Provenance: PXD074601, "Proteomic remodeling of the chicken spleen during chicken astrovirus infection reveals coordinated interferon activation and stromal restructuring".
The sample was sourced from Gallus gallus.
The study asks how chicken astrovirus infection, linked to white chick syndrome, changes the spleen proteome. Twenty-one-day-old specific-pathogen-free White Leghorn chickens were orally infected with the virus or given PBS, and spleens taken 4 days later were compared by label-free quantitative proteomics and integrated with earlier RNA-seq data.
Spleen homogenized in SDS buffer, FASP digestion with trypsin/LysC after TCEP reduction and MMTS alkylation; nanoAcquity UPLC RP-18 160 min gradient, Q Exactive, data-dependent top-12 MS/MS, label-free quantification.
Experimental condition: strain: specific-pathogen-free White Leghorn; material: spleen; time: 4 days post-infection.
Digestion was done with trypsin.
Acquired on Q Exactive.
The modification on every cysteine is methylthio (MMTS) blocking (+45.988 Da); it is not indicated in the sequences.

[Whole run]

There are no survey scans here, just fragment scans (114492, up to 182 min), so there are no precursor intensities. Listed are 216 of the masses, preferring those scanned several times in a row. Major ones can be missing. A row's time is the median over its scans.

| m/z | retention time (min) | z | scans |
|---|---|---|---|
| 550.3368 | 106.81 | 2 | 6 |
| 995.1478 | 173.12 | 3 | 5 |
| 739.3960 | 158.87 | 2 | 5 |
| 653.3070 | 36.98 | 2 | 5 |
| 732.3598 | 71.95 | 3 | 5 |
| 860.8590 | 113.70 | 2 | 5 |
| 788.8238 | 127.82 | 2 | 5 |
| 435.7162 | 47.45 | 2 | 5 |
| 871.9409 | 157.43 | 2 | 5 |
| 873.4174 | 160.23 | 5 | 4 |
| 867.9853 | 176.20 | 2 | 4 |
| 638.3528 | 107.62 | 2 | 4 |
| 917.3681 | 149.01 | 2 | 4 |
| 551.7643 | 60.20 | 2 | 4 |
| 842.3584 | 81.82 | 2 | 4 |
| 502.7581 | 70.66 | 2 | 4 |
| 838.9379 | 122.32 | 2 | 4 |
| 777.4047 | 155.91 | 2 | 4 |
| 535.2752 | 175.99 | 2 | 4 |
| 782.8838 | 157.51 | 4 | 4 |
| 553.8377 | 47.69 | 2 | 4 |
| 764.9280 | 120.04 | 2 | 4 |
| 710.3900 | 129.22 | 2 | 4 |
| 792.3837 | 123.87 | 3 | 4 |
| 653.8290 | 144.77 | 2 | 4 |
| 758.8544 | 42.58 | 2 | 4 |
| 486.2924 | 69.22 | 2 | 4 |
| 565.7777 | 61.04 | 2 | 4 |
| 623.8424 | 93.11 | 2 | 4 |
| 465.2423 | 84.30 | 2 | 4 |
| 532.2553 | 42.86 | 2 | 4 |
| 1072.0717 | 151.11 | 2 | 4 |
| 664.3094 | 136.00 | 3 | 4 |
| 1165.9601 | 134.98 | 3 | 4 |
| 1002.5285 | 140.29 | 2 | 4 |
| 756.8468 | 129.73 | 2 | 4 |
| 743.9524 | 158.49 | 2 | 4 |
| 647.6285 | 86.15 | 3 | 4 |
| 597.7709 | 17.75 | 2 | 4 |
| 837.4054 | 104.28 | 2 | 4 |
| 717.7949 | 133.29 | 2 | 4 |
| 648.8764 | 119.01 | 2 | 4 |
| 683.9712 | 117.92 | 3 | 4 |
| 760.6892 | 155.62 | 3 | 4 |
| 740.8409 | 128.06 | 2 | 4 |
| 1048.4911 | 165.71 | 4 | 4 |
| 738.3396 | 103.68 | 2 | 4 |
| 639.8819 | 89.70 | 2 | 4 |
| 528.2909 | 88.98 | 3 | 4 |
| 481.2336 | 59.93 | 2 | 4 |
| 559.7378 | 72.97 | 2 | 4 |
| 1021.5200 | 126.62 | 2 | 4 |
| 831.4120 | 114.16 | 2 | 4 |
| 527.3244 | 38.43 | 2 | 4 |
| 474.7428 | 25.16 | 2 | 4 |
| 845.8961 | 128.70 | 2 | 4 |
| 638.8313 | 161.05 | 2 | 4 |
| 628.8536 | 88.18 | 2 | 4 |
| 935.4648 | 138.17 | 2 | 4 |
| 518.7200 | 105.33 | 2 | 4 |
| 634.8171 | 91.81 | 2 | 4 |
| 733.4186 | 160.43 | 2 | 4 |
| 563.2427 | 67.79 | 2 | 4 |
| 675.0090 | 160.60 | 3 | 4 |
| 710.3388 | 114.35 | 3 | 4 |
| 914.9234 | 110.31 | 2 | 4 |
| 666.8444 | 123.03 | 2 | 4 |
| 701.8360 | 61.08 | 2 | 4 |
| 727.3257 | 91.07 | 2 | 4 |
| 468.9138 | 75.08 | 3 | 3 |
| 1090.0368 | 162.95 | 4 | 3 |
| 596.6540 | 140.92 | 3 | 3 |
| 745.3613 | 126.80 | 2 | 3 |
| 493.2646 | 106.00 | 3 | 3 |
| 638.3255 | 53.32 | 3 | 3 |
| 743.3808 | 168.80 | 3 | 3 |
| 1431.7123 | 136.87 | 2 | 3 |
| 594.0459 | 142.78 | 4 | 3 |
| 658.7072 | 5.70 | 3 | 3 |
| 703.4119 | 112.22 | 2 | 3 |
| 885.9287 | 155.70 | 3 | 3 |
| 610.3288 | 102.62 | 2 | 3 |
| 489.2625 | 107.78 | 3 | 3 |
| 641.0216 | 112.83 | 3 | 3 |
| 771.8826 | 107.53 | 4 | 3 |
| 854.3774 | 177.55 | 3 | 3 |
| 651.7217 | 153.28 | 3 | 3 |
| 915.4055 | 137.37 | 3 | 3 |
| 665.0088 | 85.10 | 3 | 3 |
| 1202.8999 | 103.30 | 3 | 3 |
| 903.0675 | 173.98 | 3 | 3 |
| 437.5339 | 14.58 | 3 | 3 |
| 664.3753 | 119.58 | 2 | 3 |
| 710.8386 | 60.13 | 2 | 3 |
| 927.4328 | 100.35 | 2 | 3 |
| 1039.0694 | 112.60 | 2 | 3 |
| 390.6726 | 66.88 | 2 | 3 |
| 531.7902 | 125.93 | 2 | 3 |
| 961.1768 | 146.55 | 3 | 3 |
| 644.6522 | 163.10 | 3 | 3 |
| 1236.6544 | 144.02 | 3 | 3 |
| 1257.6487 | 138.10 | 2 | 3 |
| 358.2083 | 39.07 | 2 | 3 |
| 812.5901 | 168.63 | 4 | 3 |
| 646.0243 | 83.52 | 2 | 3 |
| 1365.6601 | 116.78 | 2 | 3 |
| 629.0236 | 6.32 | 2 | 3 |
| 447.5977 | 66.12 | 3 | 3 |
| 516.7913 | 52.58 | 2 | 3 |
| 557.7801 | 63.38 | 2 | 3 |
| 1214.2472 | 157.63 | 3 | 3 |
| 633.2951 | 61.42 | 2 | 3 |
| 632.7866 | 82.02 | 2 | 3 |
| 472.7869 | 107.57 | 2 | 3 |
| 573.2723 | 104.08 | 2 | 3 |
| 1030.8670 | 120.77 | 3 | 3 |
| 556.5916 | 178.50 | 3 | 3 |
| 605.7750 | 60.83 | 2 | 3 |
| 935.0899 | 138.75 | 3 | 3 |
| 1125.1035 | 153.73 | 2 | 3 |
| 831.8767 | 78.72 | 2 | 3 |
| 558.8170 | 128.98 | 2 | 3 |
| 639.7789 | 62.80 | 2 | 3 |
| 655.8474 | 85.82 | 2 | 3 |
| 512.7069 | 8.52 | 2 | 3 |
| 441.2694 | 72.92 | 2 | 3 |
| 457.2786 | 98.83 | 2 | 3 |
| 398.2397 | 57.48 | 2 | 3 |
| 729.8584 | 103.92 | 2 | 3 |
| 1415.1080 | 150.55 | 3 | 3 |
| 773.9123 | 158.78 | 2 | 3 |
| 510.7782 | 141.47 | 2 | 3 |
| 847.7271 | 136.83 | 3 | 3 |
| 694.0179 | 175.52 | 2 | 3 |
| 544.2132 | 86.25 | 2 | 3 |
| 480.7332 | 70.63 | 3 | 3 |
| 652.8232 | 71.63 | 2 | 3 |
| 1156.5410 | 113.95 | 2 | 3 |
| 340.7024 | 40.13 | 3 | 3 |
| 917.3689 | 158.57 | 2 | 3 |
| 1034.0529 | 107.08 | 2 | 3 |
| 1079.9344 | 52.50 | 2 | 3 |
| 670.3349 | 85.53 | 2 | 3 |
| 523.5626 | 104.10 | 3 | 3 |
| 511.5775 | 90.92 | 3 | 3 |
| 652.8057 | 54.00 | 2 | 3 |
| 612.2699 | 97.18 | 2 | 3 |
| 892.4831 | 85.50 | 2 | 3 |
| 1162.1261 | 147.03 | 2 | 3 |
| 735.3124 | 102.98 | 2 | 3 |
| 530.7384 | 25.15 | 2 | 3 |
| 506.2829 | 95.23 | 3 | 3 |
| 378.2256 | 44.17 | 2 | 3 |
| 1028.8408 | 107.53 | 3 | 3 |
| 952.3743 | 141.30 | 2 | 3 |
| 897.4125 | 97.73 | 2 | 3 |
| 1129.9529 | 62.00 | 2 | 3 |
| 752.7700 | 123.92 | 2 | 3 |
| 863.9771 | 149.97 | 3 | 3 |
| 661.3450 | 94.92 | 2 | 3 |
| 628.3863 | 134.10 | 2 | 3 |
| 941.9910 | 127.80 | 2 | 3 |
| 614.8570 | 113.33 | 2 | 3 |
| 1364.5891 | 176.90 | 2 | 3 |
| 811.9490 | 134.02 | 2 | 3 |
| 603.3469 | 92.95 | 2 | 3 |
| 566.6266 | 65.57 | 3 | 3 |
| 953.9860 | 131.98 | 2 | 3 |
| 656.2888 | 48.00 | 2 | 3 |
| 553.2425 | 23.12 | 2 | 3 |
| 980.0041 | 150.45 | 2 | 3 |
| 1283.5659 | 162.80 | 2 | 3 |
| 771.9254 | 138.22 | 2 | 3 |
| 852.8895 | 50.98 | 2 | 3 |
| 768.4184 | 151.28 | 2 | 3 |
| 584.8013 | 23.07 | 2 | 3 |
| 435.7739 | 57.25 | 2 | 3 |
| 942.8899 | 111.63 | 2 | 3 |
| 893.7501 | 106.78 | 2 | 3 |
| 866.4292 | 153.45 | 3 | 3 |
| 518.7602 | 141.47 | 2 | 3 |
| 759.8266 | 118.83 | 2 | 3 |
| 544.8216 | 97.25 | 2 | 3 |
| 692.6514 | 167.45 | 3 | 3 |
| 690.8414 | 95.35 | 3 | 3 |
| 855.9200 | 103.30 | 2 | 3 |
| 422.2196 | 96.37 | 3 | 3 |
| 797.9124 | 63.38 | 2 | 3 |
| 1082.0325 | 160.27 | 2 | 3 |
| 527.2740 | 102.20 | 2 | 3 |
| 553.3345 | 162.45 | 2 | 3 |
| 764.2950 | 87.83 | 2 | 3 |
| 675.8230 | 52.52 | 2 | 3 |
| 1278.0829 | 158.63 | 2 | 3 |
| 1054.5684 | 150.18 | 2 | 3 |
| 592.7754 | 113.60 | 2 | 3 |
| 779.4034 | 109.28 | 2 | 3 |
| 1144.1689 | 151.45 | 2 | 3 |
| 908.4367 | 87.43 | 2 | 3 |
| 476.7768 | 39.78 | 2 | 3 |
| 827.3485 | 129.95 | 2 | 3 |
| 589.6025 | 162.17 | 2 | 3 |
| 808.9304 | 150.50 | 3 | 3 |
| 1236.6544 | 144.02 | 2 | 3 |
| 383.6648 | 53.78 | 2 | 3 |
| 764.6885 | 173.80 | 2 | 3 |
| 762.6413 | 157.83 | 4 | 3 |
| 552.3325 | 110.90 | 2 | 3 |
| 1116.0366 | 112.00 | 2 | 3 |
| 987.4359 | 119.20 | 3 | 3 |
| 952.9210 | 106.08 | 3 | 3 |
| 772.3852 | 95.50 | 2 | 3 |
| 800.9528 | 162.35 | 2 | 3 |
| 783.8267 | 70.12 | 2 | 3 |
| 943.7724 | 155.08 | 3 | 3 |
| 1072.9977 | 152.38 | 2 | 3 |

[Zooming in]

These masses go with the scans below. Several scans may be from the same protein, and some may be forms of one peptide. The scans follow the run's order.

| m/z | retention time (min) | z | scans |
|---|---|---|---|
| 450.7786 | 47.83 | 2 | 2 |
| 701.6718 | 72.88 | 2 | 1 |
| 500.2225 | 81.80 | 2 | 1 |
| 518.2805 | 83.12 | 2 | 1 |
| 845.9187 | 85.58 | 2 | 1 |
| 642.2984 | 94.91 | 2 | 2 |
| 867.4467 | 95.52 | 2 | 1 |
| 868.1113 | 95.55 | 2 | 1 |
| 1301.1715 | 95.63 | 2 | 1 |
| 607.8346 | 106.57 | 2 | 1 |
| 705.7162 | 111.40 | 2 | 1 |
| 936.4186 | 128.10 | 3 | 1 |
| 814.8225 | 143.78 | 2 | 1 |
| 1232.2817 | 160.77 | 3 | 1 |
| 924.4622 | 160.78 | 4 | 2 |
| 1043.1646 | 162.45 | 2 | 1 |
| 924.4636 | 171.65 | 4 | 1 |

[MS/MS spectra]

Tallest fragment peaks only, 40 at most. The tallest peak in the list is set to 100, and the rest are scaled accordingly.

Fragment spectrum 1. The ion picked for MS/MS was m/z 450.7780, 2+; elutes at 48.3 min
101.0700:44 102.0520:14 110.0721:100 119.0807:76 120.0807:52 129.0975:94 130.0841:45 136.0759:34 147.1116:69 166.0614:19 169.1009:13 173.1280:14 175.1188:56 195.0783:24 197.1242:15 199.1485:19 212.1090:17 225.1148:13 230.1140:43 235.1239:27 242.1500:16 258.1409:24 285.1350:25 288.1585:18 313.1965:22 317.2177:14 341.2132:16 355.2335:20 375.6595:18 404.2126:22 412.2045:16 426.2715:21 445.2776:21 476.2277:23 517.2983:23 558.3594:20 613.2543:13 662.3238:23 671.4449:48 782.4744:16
Marked peaks: y1+ = 147.1116 | y6+ = 671.4449 | y1-NH3+ = 130.0841 | imm(Q) = 101.0700 | b2+ = 230.1140 | y4+ = 445.2776 | int(LIQA) = 426.2715 | y5+ = 558.3594 | int(QLI) = 355.2335 | y7-NH3+ = 782.4744 | y3+ = 317.2177
Top candidate: TQLIQAVK (near certain, 99%)
Source protein: Tumor protein p63 regulated 1 like (TPRG1L, F1P107)

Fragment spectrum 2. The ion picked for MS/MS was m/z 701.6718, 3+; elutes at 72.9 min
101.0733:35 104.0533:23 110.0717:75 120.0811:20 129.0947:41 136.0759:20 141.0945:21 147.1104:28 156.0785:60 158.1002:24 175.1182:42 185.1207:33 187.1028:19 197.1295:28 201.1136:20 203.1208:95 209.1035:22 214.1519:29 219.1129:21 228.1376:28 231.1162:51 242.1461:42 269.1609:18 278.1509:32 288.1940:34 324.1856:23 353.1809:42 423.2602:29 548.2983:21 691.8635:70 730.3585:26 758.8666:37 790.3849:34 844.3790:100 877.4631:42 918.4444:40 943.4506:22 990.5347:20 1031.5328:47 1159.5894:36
Marked peaks: a2+ = 203.1208 | imm(H) = 110.0717 | y1+ = 156.0785 | b2+ = 231.1162 | y14++ = 758.8666 | y13++ = 730.3585 | imm(M) = 104.0533 | imm(Y) = 136.0759 | y2+ = 269.1609
Top candidate: MVLNEGPEGGQSVYHVHLH (likely, 80%)
Source protein: Protein kinase C inhibitor (chPKCI, Q9I882), if the peptide is right

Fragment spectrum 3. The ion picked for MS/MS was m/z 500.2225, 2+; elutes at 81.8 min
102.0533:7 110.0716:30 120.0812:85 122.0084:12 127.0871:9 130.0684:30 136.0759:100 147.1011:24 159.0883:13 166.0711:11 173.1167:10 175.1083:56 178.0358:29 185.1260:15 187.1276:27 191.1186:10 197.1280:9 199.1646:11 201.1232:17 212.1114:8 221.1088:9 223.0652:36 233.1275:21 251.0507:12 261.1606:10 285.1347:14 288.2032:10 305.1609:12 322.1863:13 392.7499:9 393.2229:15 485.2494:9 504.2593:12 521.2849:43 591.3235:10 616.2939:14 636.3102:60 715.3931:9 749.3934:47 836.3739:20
Marked peaks: imm(F) = 120.0812 | y5+ = 636.3102 | y6+ = 749.3934 | y4+ = 521.2849 | y3+ = 393.2229 | y2+ = 322.1863 | y2-NH3+ = 305.1609 | b2+ = 251.0507 | y4-NH3+ = 504.2593 | a1+ = 122.0084
Top candidate: CTLDQAFR (near certain, 99%)
Source protein: THO complex subunit 1 (THOC1, A0A1L1RME0)

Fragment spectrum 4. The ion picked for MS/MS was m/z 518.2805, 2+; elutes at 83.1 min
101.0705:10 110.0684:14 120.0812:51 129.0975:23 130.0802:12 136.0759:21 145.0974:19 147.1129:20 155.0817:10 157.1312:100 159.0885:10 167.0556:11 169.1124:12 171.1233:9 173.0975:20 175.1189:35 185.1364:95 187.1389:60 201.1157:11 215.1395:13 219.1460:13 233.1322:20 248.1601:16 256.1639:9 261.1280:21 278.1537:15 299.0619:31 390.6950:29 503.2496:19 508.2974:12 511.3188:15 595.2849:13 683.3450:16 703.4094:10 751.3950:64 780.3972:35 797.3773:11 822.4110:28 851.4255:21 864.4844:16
Marked peaks: a2+ = 157.1312 | y6+ = 780.3972 | imm(Y) = 136.0759 | y7+ = 851.4255 | y2-NH3+ = 261.1280 | y1+ = 147.1129 | y4-NH3+ = 503.2496 | y5+ = 683.3450 | y2+ = 278.1537 | b3+ = 256.1639
Top candidate: ALAPYLEMK (near certain, 99%)
Source protein: THO complex subunit 1 (THOC1, A0A1L1RME0)

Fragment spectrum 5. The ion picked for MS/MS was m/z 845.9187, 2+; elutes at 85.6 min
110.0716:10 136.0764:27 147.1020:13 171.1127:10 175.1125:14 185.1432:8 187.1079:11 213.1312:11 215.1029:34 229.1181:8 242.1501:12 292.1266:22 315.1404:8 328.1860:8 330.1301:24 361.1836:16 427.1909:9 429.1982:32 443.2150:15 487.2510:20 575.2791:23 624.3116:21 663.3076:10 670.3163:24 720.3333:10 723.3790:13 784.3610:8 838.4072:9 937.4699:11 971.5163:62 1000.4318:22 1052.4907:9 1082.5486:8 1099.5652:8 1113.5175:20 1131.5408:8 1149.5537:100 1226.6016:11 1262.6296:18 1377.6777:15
Marked peaks: imm(Y) = 136.0764 | y6+ = 670.3163 | y9+ = 1000.4318 | y10+ = 1113.5175 | y3+ = 361.1836 | y11+ = 1226.6016 | b2+ = 171.1127 | y7+ = 784.3610
Top candidate: AVYQLLSENPPDGER selected as M+3 (very likely, 95%)
Source protein: THO complex subunit 1 (THOC1, A0A1L1RME0)

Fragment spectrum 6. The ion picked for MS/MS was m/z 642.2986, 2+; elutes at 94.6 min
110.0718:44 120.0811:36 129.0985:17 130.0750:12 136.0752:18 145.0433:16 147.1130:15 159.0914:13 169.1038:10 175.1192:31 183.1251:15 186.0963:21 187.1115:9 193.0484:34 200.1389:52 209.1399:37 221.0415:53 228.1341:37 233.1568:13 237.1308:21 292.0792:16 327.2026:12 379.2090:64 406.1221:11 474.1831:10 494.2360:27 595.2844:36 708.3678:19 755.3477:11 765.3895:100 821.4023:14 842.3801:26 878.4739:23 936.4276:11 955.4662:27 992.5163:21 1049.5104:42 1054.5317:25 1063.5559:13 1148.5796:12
Marked peaks: y7+ = 765.3895 | y3+ = 379.2090 | b2+ = 221.0415 | int(NL-CO) = 200.1389 | int(NL) = 228.1341 | imm(F) = 120.0811 | y5+ = 595.2844 | a2+ = 193.0484 | y1+ = 175.1192 | y4+ = 494.2360 | y8+ = 878.4739 | y9+ = 992.5163 | y6+ = 708.3678 | b3+ = 292.0792 | y10+ = 1063.5559 | b4+ = 406.1221
Top candidate: CAANLGLTN(+0.98)GFR (near certain, 99%)
Source protein: Protein kinase C inhibitor (chPKCI, Q9I882)

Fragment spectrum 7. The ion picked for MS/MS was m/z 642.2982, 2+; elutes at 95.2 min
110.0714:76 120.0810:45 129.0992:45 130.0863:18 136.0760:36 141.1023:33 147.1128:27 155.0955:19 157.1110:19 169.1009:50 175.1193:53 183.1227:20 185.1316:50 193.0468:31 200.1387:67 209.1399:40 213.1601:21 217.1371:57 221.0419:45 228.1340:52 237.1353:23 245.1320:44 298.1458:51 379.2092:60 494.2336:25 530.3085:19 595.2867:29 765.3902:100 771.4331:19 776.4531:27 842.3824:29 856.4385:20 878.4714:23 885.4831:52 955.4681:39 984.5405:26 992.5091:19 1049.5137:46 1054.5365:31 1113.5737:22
Same precursor as scan 6. Recurring here: that scan's b2+, y1+, y3+, y4+, y5+, y7+, y8+ and y9+.
Marked peaks: y7+ = 765.3902 | y3+ = 379.2092 | y1+ = 175.1193 | b2+ = 221.0419 | imm(F) = 120.0810 | a2+ = 193.0468 | y5+ = 595.2867 | y4+ = 494.2336 | y8+ = 878.4714 | y9+ = 992.5091
Top candidate: CAANLGLTN(+0.98)GFR (near certain, 99%)
Source protein: Protein kinase C inhibitor (chPKCI, Q9I882)

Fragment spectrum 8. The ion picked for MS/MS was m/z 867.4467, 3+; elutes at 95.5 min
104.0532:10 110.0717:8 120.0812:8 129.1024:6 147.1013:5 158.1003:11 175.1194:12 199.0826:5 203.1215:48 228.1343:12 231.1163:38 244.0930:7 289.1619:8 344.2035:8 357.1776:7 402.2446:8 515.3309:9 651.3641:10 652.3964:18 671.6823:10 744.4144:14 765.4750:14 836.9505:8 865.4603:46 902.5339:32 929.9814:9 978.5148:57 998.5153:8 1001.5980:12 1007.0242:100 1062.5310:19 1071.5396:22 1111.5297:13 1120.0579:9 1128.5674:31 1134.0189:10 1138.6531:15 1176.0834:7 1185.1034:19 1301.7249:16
Marked peaks: y19++ = 1007.0242 | y18++ = 978.5148 | a2+ = 203.1215 | y16++ = 865.4603 | b2+ = 231.1163 | y8+ = 902.5339 | y21++ = 1128.5674 | y20++ = 1071.5396 | y20-H2O++ = 1062.5310 | y22++ = 1185.1034 | y6+ = 652.3964 | y11+ = 1301.7249 | y10+ = 1138.6531 | y7+ = 765.4750 | y13++ = 744.4144 | y9+ = 1001.5980 | int(LN) = 228.1343 | y1+ = 175.1194 | imm(M) = 104.0532 | y11++ = 651.3641 | y21-NH3++ = 1120.0579 | y5+ = 515.3309 | y17++ = 929.9814 | y15++ = 836.9505 | b3+ = 344.2035 | y19-NH3++ = 998.5153 | imm(H) = 110.0717 | y4+ = 402.2446 | y3+ = 289.1619 | int(LNE) = 357.1776 | b22-NH3++ = 1176.0834 | int(NE) = 244.0930
Top candidate: MVLNEGPEGGQSVYHVHLHILGGR selected as M+1 (near certain, 99%)
Source protein: Protein kinase C inhibitor (chPKCI, Q9I882)

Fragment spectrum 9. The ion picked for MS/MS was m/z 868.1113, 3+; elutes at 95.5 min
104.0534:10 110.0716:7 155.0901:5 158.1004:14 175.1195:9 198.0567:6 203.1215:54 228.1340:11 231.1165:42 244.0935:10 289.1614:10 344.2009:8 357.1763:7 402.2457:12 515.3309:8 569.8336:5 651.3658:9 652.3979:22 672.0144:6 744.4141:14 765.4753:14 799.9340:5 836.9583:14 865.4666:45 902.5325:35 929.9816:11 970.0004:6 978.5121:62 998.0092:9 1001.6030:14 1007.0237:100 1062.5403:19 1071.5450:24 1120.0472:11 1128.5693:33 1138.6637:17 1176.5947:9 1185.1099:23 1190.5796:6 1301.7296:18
Marked peaks: y19++ = 1007.0237 | y18++ = 978.5121 | a2+ = 203.1215 | y16++ = 865.4666 | b2+ = 231.1165 | y8+ = 902.5325 | y21++ = 1128.5693 | y20++ = 1071.5450 | y22++ = 1185.1099 | y20-H2O++ = 1062.5403 | y11+ = 1301.7296 | y10+ = 1138.6637 | y7+ = 765.4753 | y9+ = 1001.6030 | y13++ = 744.4141 | y15++ = 836.9583 | y4+ = 402.2457 | y21-NH3++ = 1120.0472 | y17++ = 929.9816 | int(LN) = 228.1340 | y3+ = 289.1614 | imm(M) = 104.0534 | int(NE) = 244.0935 | y19-H2O++ = 998.0092 | y1+ = 175.1195 | y11++ = 651.3658 | y22-NH3++ = 1176.5947 | y5+ = 515.3309 | b3+ = 344.2009 | int(LNE) = 357.1763 | imm(H) = 110.0716 | y18-NH3++ = 970.0004 | y10++ = 569.8336 | y14-NH3++ = 799.9340
Top candidate: MVLNEGPEGGQSVYHVHLHILGGR selected as M+3 (near certain, 99%)
Source protein: Protein kinase C inhibitor (chPKCI, Q9I882)

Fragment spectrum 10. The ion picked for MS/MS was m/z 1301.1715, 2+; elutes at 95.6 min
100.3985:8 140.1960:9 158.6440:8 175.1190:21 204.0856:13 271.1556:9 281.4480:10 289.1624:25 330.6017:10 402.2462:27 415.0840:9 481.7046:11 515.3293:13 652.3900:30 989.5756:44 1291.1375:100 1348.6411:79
Marked peaks: y6+ = 652.3900 | y4+ = 402.2462 | y3+ = 289.1624 | y1+ = 175.1190 | y5+ = 515.3293
Top candidate: MVLNEGPEGGQSVYHVHLHILGGR selected as M+2 (toss-up, 60%)
Source protein: Protein kinase C inhibitor (chPKCI, Q9I882), if the peptide is right

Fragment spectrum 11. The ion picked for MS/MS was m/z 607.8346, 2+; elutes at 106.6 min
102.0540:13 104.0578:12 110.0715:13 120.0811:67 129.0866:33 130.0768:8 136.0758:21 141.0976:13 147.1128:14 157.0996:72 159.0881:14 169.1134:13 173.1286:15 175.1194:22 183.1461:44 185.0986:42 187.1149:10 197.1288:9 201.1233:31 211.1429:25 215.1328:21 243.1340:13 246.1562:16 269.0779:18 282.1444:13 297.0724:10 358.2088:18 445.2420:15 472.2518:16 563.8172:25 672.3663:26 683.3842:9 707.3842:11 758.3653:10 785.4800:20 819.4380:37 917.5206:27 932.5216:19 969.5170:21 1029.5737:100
Marked peaks: y9+ = 1029.5737 | a2+ = 157.0996 | imm(F) = 120.0811 | y7+ = 819.4380 | int(SL) = 201.1233 | y6+ = 672.3663 | int(PL) = 211.1429 | y10++ = 563.8172 | y1+ = 175.1194 | y8+ = 932.5216 | y2+ = 246.1562 | y4+ = 472.2518 | int(SL-CO) = 173.1286 | int(PLFS) = 445.2420 | b3+ = 282.1444 | imm(E) = 102.0540
Top candidate: SPPLFSLPEAR selected as M+1 (near certain, 99%)
Source protein: THO complex subunit 1 (THOC1, A0A1L1RME0)

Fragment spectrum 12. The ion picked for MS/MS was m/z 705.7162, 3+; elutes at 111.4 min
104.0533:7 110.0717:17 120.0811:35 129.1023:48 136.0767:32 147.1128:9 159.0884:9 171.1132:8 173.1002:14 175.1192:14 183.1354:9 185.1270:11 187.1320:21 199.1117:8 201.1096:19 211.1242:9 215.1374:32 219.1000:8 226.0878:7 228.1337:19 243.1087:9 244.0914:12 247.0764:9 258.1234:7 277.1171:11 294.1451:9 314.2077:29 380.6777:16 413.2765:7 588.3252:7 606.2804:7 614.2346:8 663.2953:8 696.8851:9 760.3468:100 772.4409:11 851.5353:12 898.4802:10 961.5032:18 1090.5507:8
Marked peaks: y7+ = 760.3468 | y1-H2O+ = 129.1023 | imm(F) = 120.0811 | b2+ = 215.1374 | y7++ = 380.6777 | b8+ = 851.5353 | y1+ = 147.1128 | y6+ = 663.2953
Top candidate: TLKPLLNAFNQIPGSENEK selected as M+2 (very likely, 90%)
Source protein: THO complex subunit 1 (THOC1, A0A1L1RME0)

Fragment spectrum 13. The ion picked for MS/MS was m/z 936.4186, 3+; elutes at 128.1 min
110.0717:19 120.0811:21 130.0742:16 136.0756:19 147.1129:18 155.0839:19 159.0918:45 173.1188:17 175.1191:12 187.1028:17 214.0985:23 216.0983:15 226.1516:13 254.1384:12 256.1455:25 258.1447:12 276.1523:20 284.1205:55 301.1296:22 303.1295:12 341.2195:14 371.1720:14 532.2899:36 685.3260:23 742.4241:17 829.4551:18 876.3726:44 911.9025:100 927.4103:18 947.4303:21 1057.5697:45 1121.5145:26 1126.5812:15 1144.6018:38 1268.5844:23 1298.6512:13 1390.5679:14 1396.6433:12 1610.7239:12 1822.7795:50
Marked peaks: y16++ = 911.9025 | y16+ = 1822.7795 | imm(W) = 159.0918 | y8+ = 876.3726 | int(PWSTNV) = 685.3260 | b2+ = 301.1296 | imm(F) = 120.0811 | y2+ = 276.1523 | imm(H) = 110.0717 | imm(Y) = 136.0756 | y1+ = 147.1129 | y12+ = 1390.5679 | int(PWS) = 371.1720 | int(STN) = 303.1295 | y2-H2O+ = 258.1447
Top candidate: WNPWSTNVPYATFTEHPMADADEK (very likely, 90%)
Source protein: Tumor protein p63 regulated 1 like (TPRG1L, F1P107)

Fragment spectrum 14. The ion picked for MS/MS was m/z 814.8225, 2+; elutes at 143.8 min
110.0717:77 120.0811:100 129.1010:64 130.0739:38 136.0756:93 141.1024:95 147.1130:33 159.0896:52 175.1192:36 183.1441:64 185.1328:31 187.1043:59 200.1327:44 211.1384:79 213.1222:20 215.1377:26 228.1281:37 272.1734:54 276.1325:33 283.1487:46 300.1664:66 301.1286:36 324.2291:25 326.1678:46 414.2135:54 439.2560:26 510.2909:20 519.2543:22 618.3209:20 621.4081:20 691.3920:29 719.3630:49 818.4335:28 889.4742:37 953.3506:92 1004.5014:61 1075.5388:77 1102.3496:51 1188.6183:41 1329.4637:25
Marked peaks: y8+ = 953.3506 | b2+ = 300.1664 | y1-H2O+ = 129.1010 | b3+ = 414.2135 | a2+ = 272.1734 | imm(W) = 159.0896 | y9+ = 1102.3496 | y1+ = 147.1130 | y11+ = 1329.4637
Top candidate: LWNLCPDNMEACK (very likely, 90%)
Source protein: THO complex subunit 1 (THOC1, A0A1L1RME0)

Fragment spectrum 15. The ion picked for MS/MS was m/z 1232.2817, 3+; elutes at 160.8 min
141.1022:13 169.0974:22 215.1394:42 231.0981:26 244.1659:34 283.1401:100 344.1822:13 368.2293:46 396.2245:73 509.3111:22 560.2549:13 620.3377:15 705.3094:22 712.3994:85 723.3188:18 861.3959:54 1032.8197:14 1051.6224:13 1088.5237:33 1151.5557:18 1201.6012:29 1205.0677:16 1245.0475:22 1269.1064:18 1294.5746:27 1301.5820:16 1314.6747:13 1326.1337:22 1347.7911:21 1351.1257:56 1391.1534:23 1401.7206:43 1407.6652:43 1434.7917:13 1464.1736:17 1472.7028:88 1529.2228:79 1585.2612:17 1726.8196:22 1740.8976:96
Marked peaks: int(PAN) = 283.1401 | y25++ = 1472.7028 | y26++ = 1529.2228 | int(IPAN) = 396.2245 | a2+ = 215.1394 | y2+ = 244.1659 | y24++ = 1391.1534 | y30++ = 1726.8196 | y12+ = 1347.7911 | y22++ = 1269.1064 | y25-NH3++ = 1464.1736 | b6-H2O+ = 620.3377 | y13+ = 1434.7917 | y9+ = 1051.6224
Top candidate: EIPANIIYEDEQCLAFHDISPQAPTHFLVIPK (toss-up, 60%)
Source protein: Protein kinase C inhibitor (chPKCI, Q9I882), if the peptide is right

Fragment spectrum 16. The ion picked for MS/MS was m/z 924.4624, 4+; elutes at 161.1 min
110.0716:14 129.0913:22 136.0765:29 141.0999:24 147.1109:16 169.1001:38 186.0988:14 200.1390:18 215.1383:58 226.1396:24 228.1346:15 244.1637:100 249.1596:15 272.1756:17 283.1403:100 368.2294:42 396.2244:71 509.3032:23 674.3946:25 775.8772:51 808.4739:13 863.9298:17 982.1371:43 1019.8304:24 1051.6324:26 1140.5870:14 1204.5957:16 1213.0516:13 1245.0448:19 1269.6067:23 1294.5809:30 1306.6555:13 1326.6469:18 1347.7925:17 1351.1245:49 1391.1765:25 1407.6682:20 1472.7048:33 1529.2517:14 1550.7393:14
Marked peaks: y2+ = 244.1637 | int(PAN) = 283.1403 | int(IPAN) = 396.2244 | a2+ = 215.1383 | y25+++ = 982.1371 | y25++ = 1472.7048 | imm(Y) = 136.0765 | y9+ = 1051.6324 | y12++ = 674.3946 | y24++ = 1391.1765 | y26+++ = 1019.8304 | b11-H2O+ = 1269.6067 | int(NI-CO) = 200.1390 | y23++ = 1326.6469 | y30++++ = 863.9298 | y12+ = 1347.7925 | y21++ = 1204.5957 | y1+ = 147.1109 | int(NI) = 228.1346 | y26++ = 1529.2517 | imm(H) = 110.0716 | y20++ = 1140.5870
Top candidate: EIPANIIYEDEQCLAFHDISPQAPTHFLVIPK (very likely, 90%)
Source protein: Protein kinase C inhibitor (chPKCI, Q9I882)

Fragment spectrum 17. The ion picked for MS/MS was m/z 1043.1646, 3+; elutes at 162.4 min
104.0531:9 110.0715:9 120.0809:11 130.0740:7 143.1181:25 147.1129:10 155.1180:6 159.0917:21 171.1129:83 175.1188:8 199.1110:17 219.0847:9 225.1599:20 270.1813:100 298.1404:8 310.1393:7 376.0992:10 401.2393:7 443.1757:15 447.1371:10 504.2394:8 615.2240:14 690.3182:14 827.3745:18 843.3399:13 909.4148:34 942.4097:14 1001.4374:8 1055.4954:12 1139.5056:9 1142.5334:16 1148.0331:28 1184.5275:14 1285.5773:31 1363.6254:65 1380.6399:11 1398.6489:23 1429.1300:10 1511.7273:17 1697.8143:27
Marked peaks: b3+ = 270.1813 | b2+ = 171.1129 | y23++ = 1363.6254 | y10+ = 1285.5773 | y13+ = 1697.8143 | a2+ = 143.1181 | y11+ = 1398.6489 | imm(W) = 159.0917 | y6+ = 827.3745 | y12+ = 1511.7273 | y19++ = 1142.5334 | int(PTED) = 443.1757 | y5+ = 690.3182 | y7+ = 942.4097 | int(PTEDGD) = 615.2240 | y9+ = 1184.5275 | y8+ = 1055.4954 | y11-H2O+ = 1380.6399 | y24++ = 1429.1300 | y1+ = 147.1129 | imm(H) = 110.0715 | imm(M) = 104.0531 | y4+ = 504.2394
Top candidate: AVVMPTEDGDVESVWLLTEIDHWNNEK selected as M+1 (near certain, 99%)
Source protein: Tumor protein p63 regulated 1 like (TPRG1L, F1P107)

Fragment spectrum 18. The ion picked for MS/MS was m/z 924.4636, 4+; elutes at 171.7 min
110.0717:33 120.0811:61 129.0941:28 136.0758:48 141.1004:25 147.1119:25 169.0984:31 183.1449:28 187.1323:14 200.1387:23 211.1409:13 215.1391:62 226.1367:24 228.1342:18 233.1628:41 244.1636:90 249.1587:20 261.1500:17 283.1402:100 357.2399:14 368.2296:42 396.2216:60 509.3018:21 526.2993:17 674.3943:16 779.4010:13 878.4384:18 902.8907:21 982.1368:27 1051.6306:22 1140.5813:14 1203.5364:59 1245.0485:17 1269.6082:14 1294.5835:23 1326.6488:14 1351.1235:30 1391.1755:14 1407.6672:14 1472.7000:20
Same precursor as scan 16, but 11 min later. Recurring here: scan 16's y2+, y9+, y12++, y20++, y23++, y24++, y25++ and y25+++.
Marked peaks: int(PAN) = 283.1402 | y2+ = 244.1636 | a2+ = 215.1391 | imm(F) = 120.0811 | int(IPAN) = 396.2216 | imm(Y) = 136.0758 | imm(H) = 110.0717 | y25+++ = 982.1368 | y1+ = 147.1119 | y9+ = 1051.6306 | y25++ = 1472.7000 | y12++ = 674.3943 | b11-H2O+ = 1269.6082 | y24++ = 1391.1755 | y23++ = 1326.6488 | y20++ = 1140.5813
Top candidate: EIPANIIYEDEQCLAFHDISPQAPTHFLVIPK (very likely, 90%)
Source protein: Protein kinase C inhibitor (chPKCI, Q9I882)

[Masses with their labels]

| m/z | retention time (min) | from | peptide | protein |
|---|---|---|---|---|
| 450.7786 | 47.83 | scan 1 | TQLIQAVK | TPRG1L |
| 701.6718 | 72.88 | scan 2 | MVLNEGPEGGQSVYHVHLH (uncertain) | chPKCI, if the peptide is right |
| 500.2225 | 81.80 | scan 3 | CTLDQAFR | THOC1 |
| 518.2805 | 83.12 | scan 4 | ALAPYLEMK | THOC1 |
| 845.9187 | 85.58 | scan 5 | AVYQLLSENPPDGER selected as M+3 | THOC1 |
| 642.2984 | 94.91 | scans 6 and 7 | CAANLGLTN(+0.98)GFR | chPKCI |
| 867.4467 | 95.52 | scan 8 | MVLNEGPEGGQSVYHVHLHILGGR selected as M+1 | chPKCI |
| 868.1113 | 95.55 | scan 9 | MVLNEGPEGGQSVYHVHLHILGGR selected as M+3 | chPKCI |
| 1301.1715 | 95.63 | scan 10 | MVLNEGPEGGQSVYHVHLHILGGR selected as M+2 (uncertain) | chPKCI, if the peptide is right |
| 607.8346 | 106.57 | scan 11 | SPPLFSLPEAR selected as M+1 | THOC1 |
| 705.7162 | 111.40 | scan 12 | TLKPLLNAFNQIPGSENEK selected as M+2 | THOC1 |
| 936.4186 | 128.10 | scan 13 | WNPWSTNVPYATFTEHPMADADEK | TPRG1L |
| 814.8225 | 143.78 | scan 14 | LWNLCPDNMEACK | THOC1 |
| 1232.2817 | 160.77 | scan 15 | EIPANIIYEDEQCLAFHDISPQAPTHFLVIPK (uncertain) | chPKCI, if the peptide is right |
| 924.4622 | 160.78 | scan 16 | EIPANIIYEDEQCLAFHDISPQAPTHFLVIPK | chPKCI |
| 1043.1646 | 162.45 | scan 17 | AVVMPTEDGDVESVWLLTEIDHWNNEK selected as M+1 | TPRG1L |
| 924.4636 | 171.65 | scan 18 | EIPANIIYEDEQCLAFHDISPQAPTHFLVIPK | chPKCI |

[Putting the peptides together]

- Scans 1, 13 and 17: 3 peptides of Tumor protein p63 regulated 1 like (TPRG1L, F1P107). These scans cover residues 78-104, 177-200 and 212-219 of its 270 residues.
- Scans 3, 4, 5, 11, 12 and 14: 6 peptides of THO complex subunit 1 (THOC1, A0A1L1RME0). These scans cover residues 2-12, 27-45, 47-54, 357-371, 447-459 and 594-602 of its 664 residues.
- Scans 6, 7, 8, 9, 16 and 18: 3 peptides of Protein kinase C inhibitor (chPKCI, Q9I882). These scans cover residues 26-57 and 84-119 of its 126 residues. Scans 2, 10 and 15 may belong here too.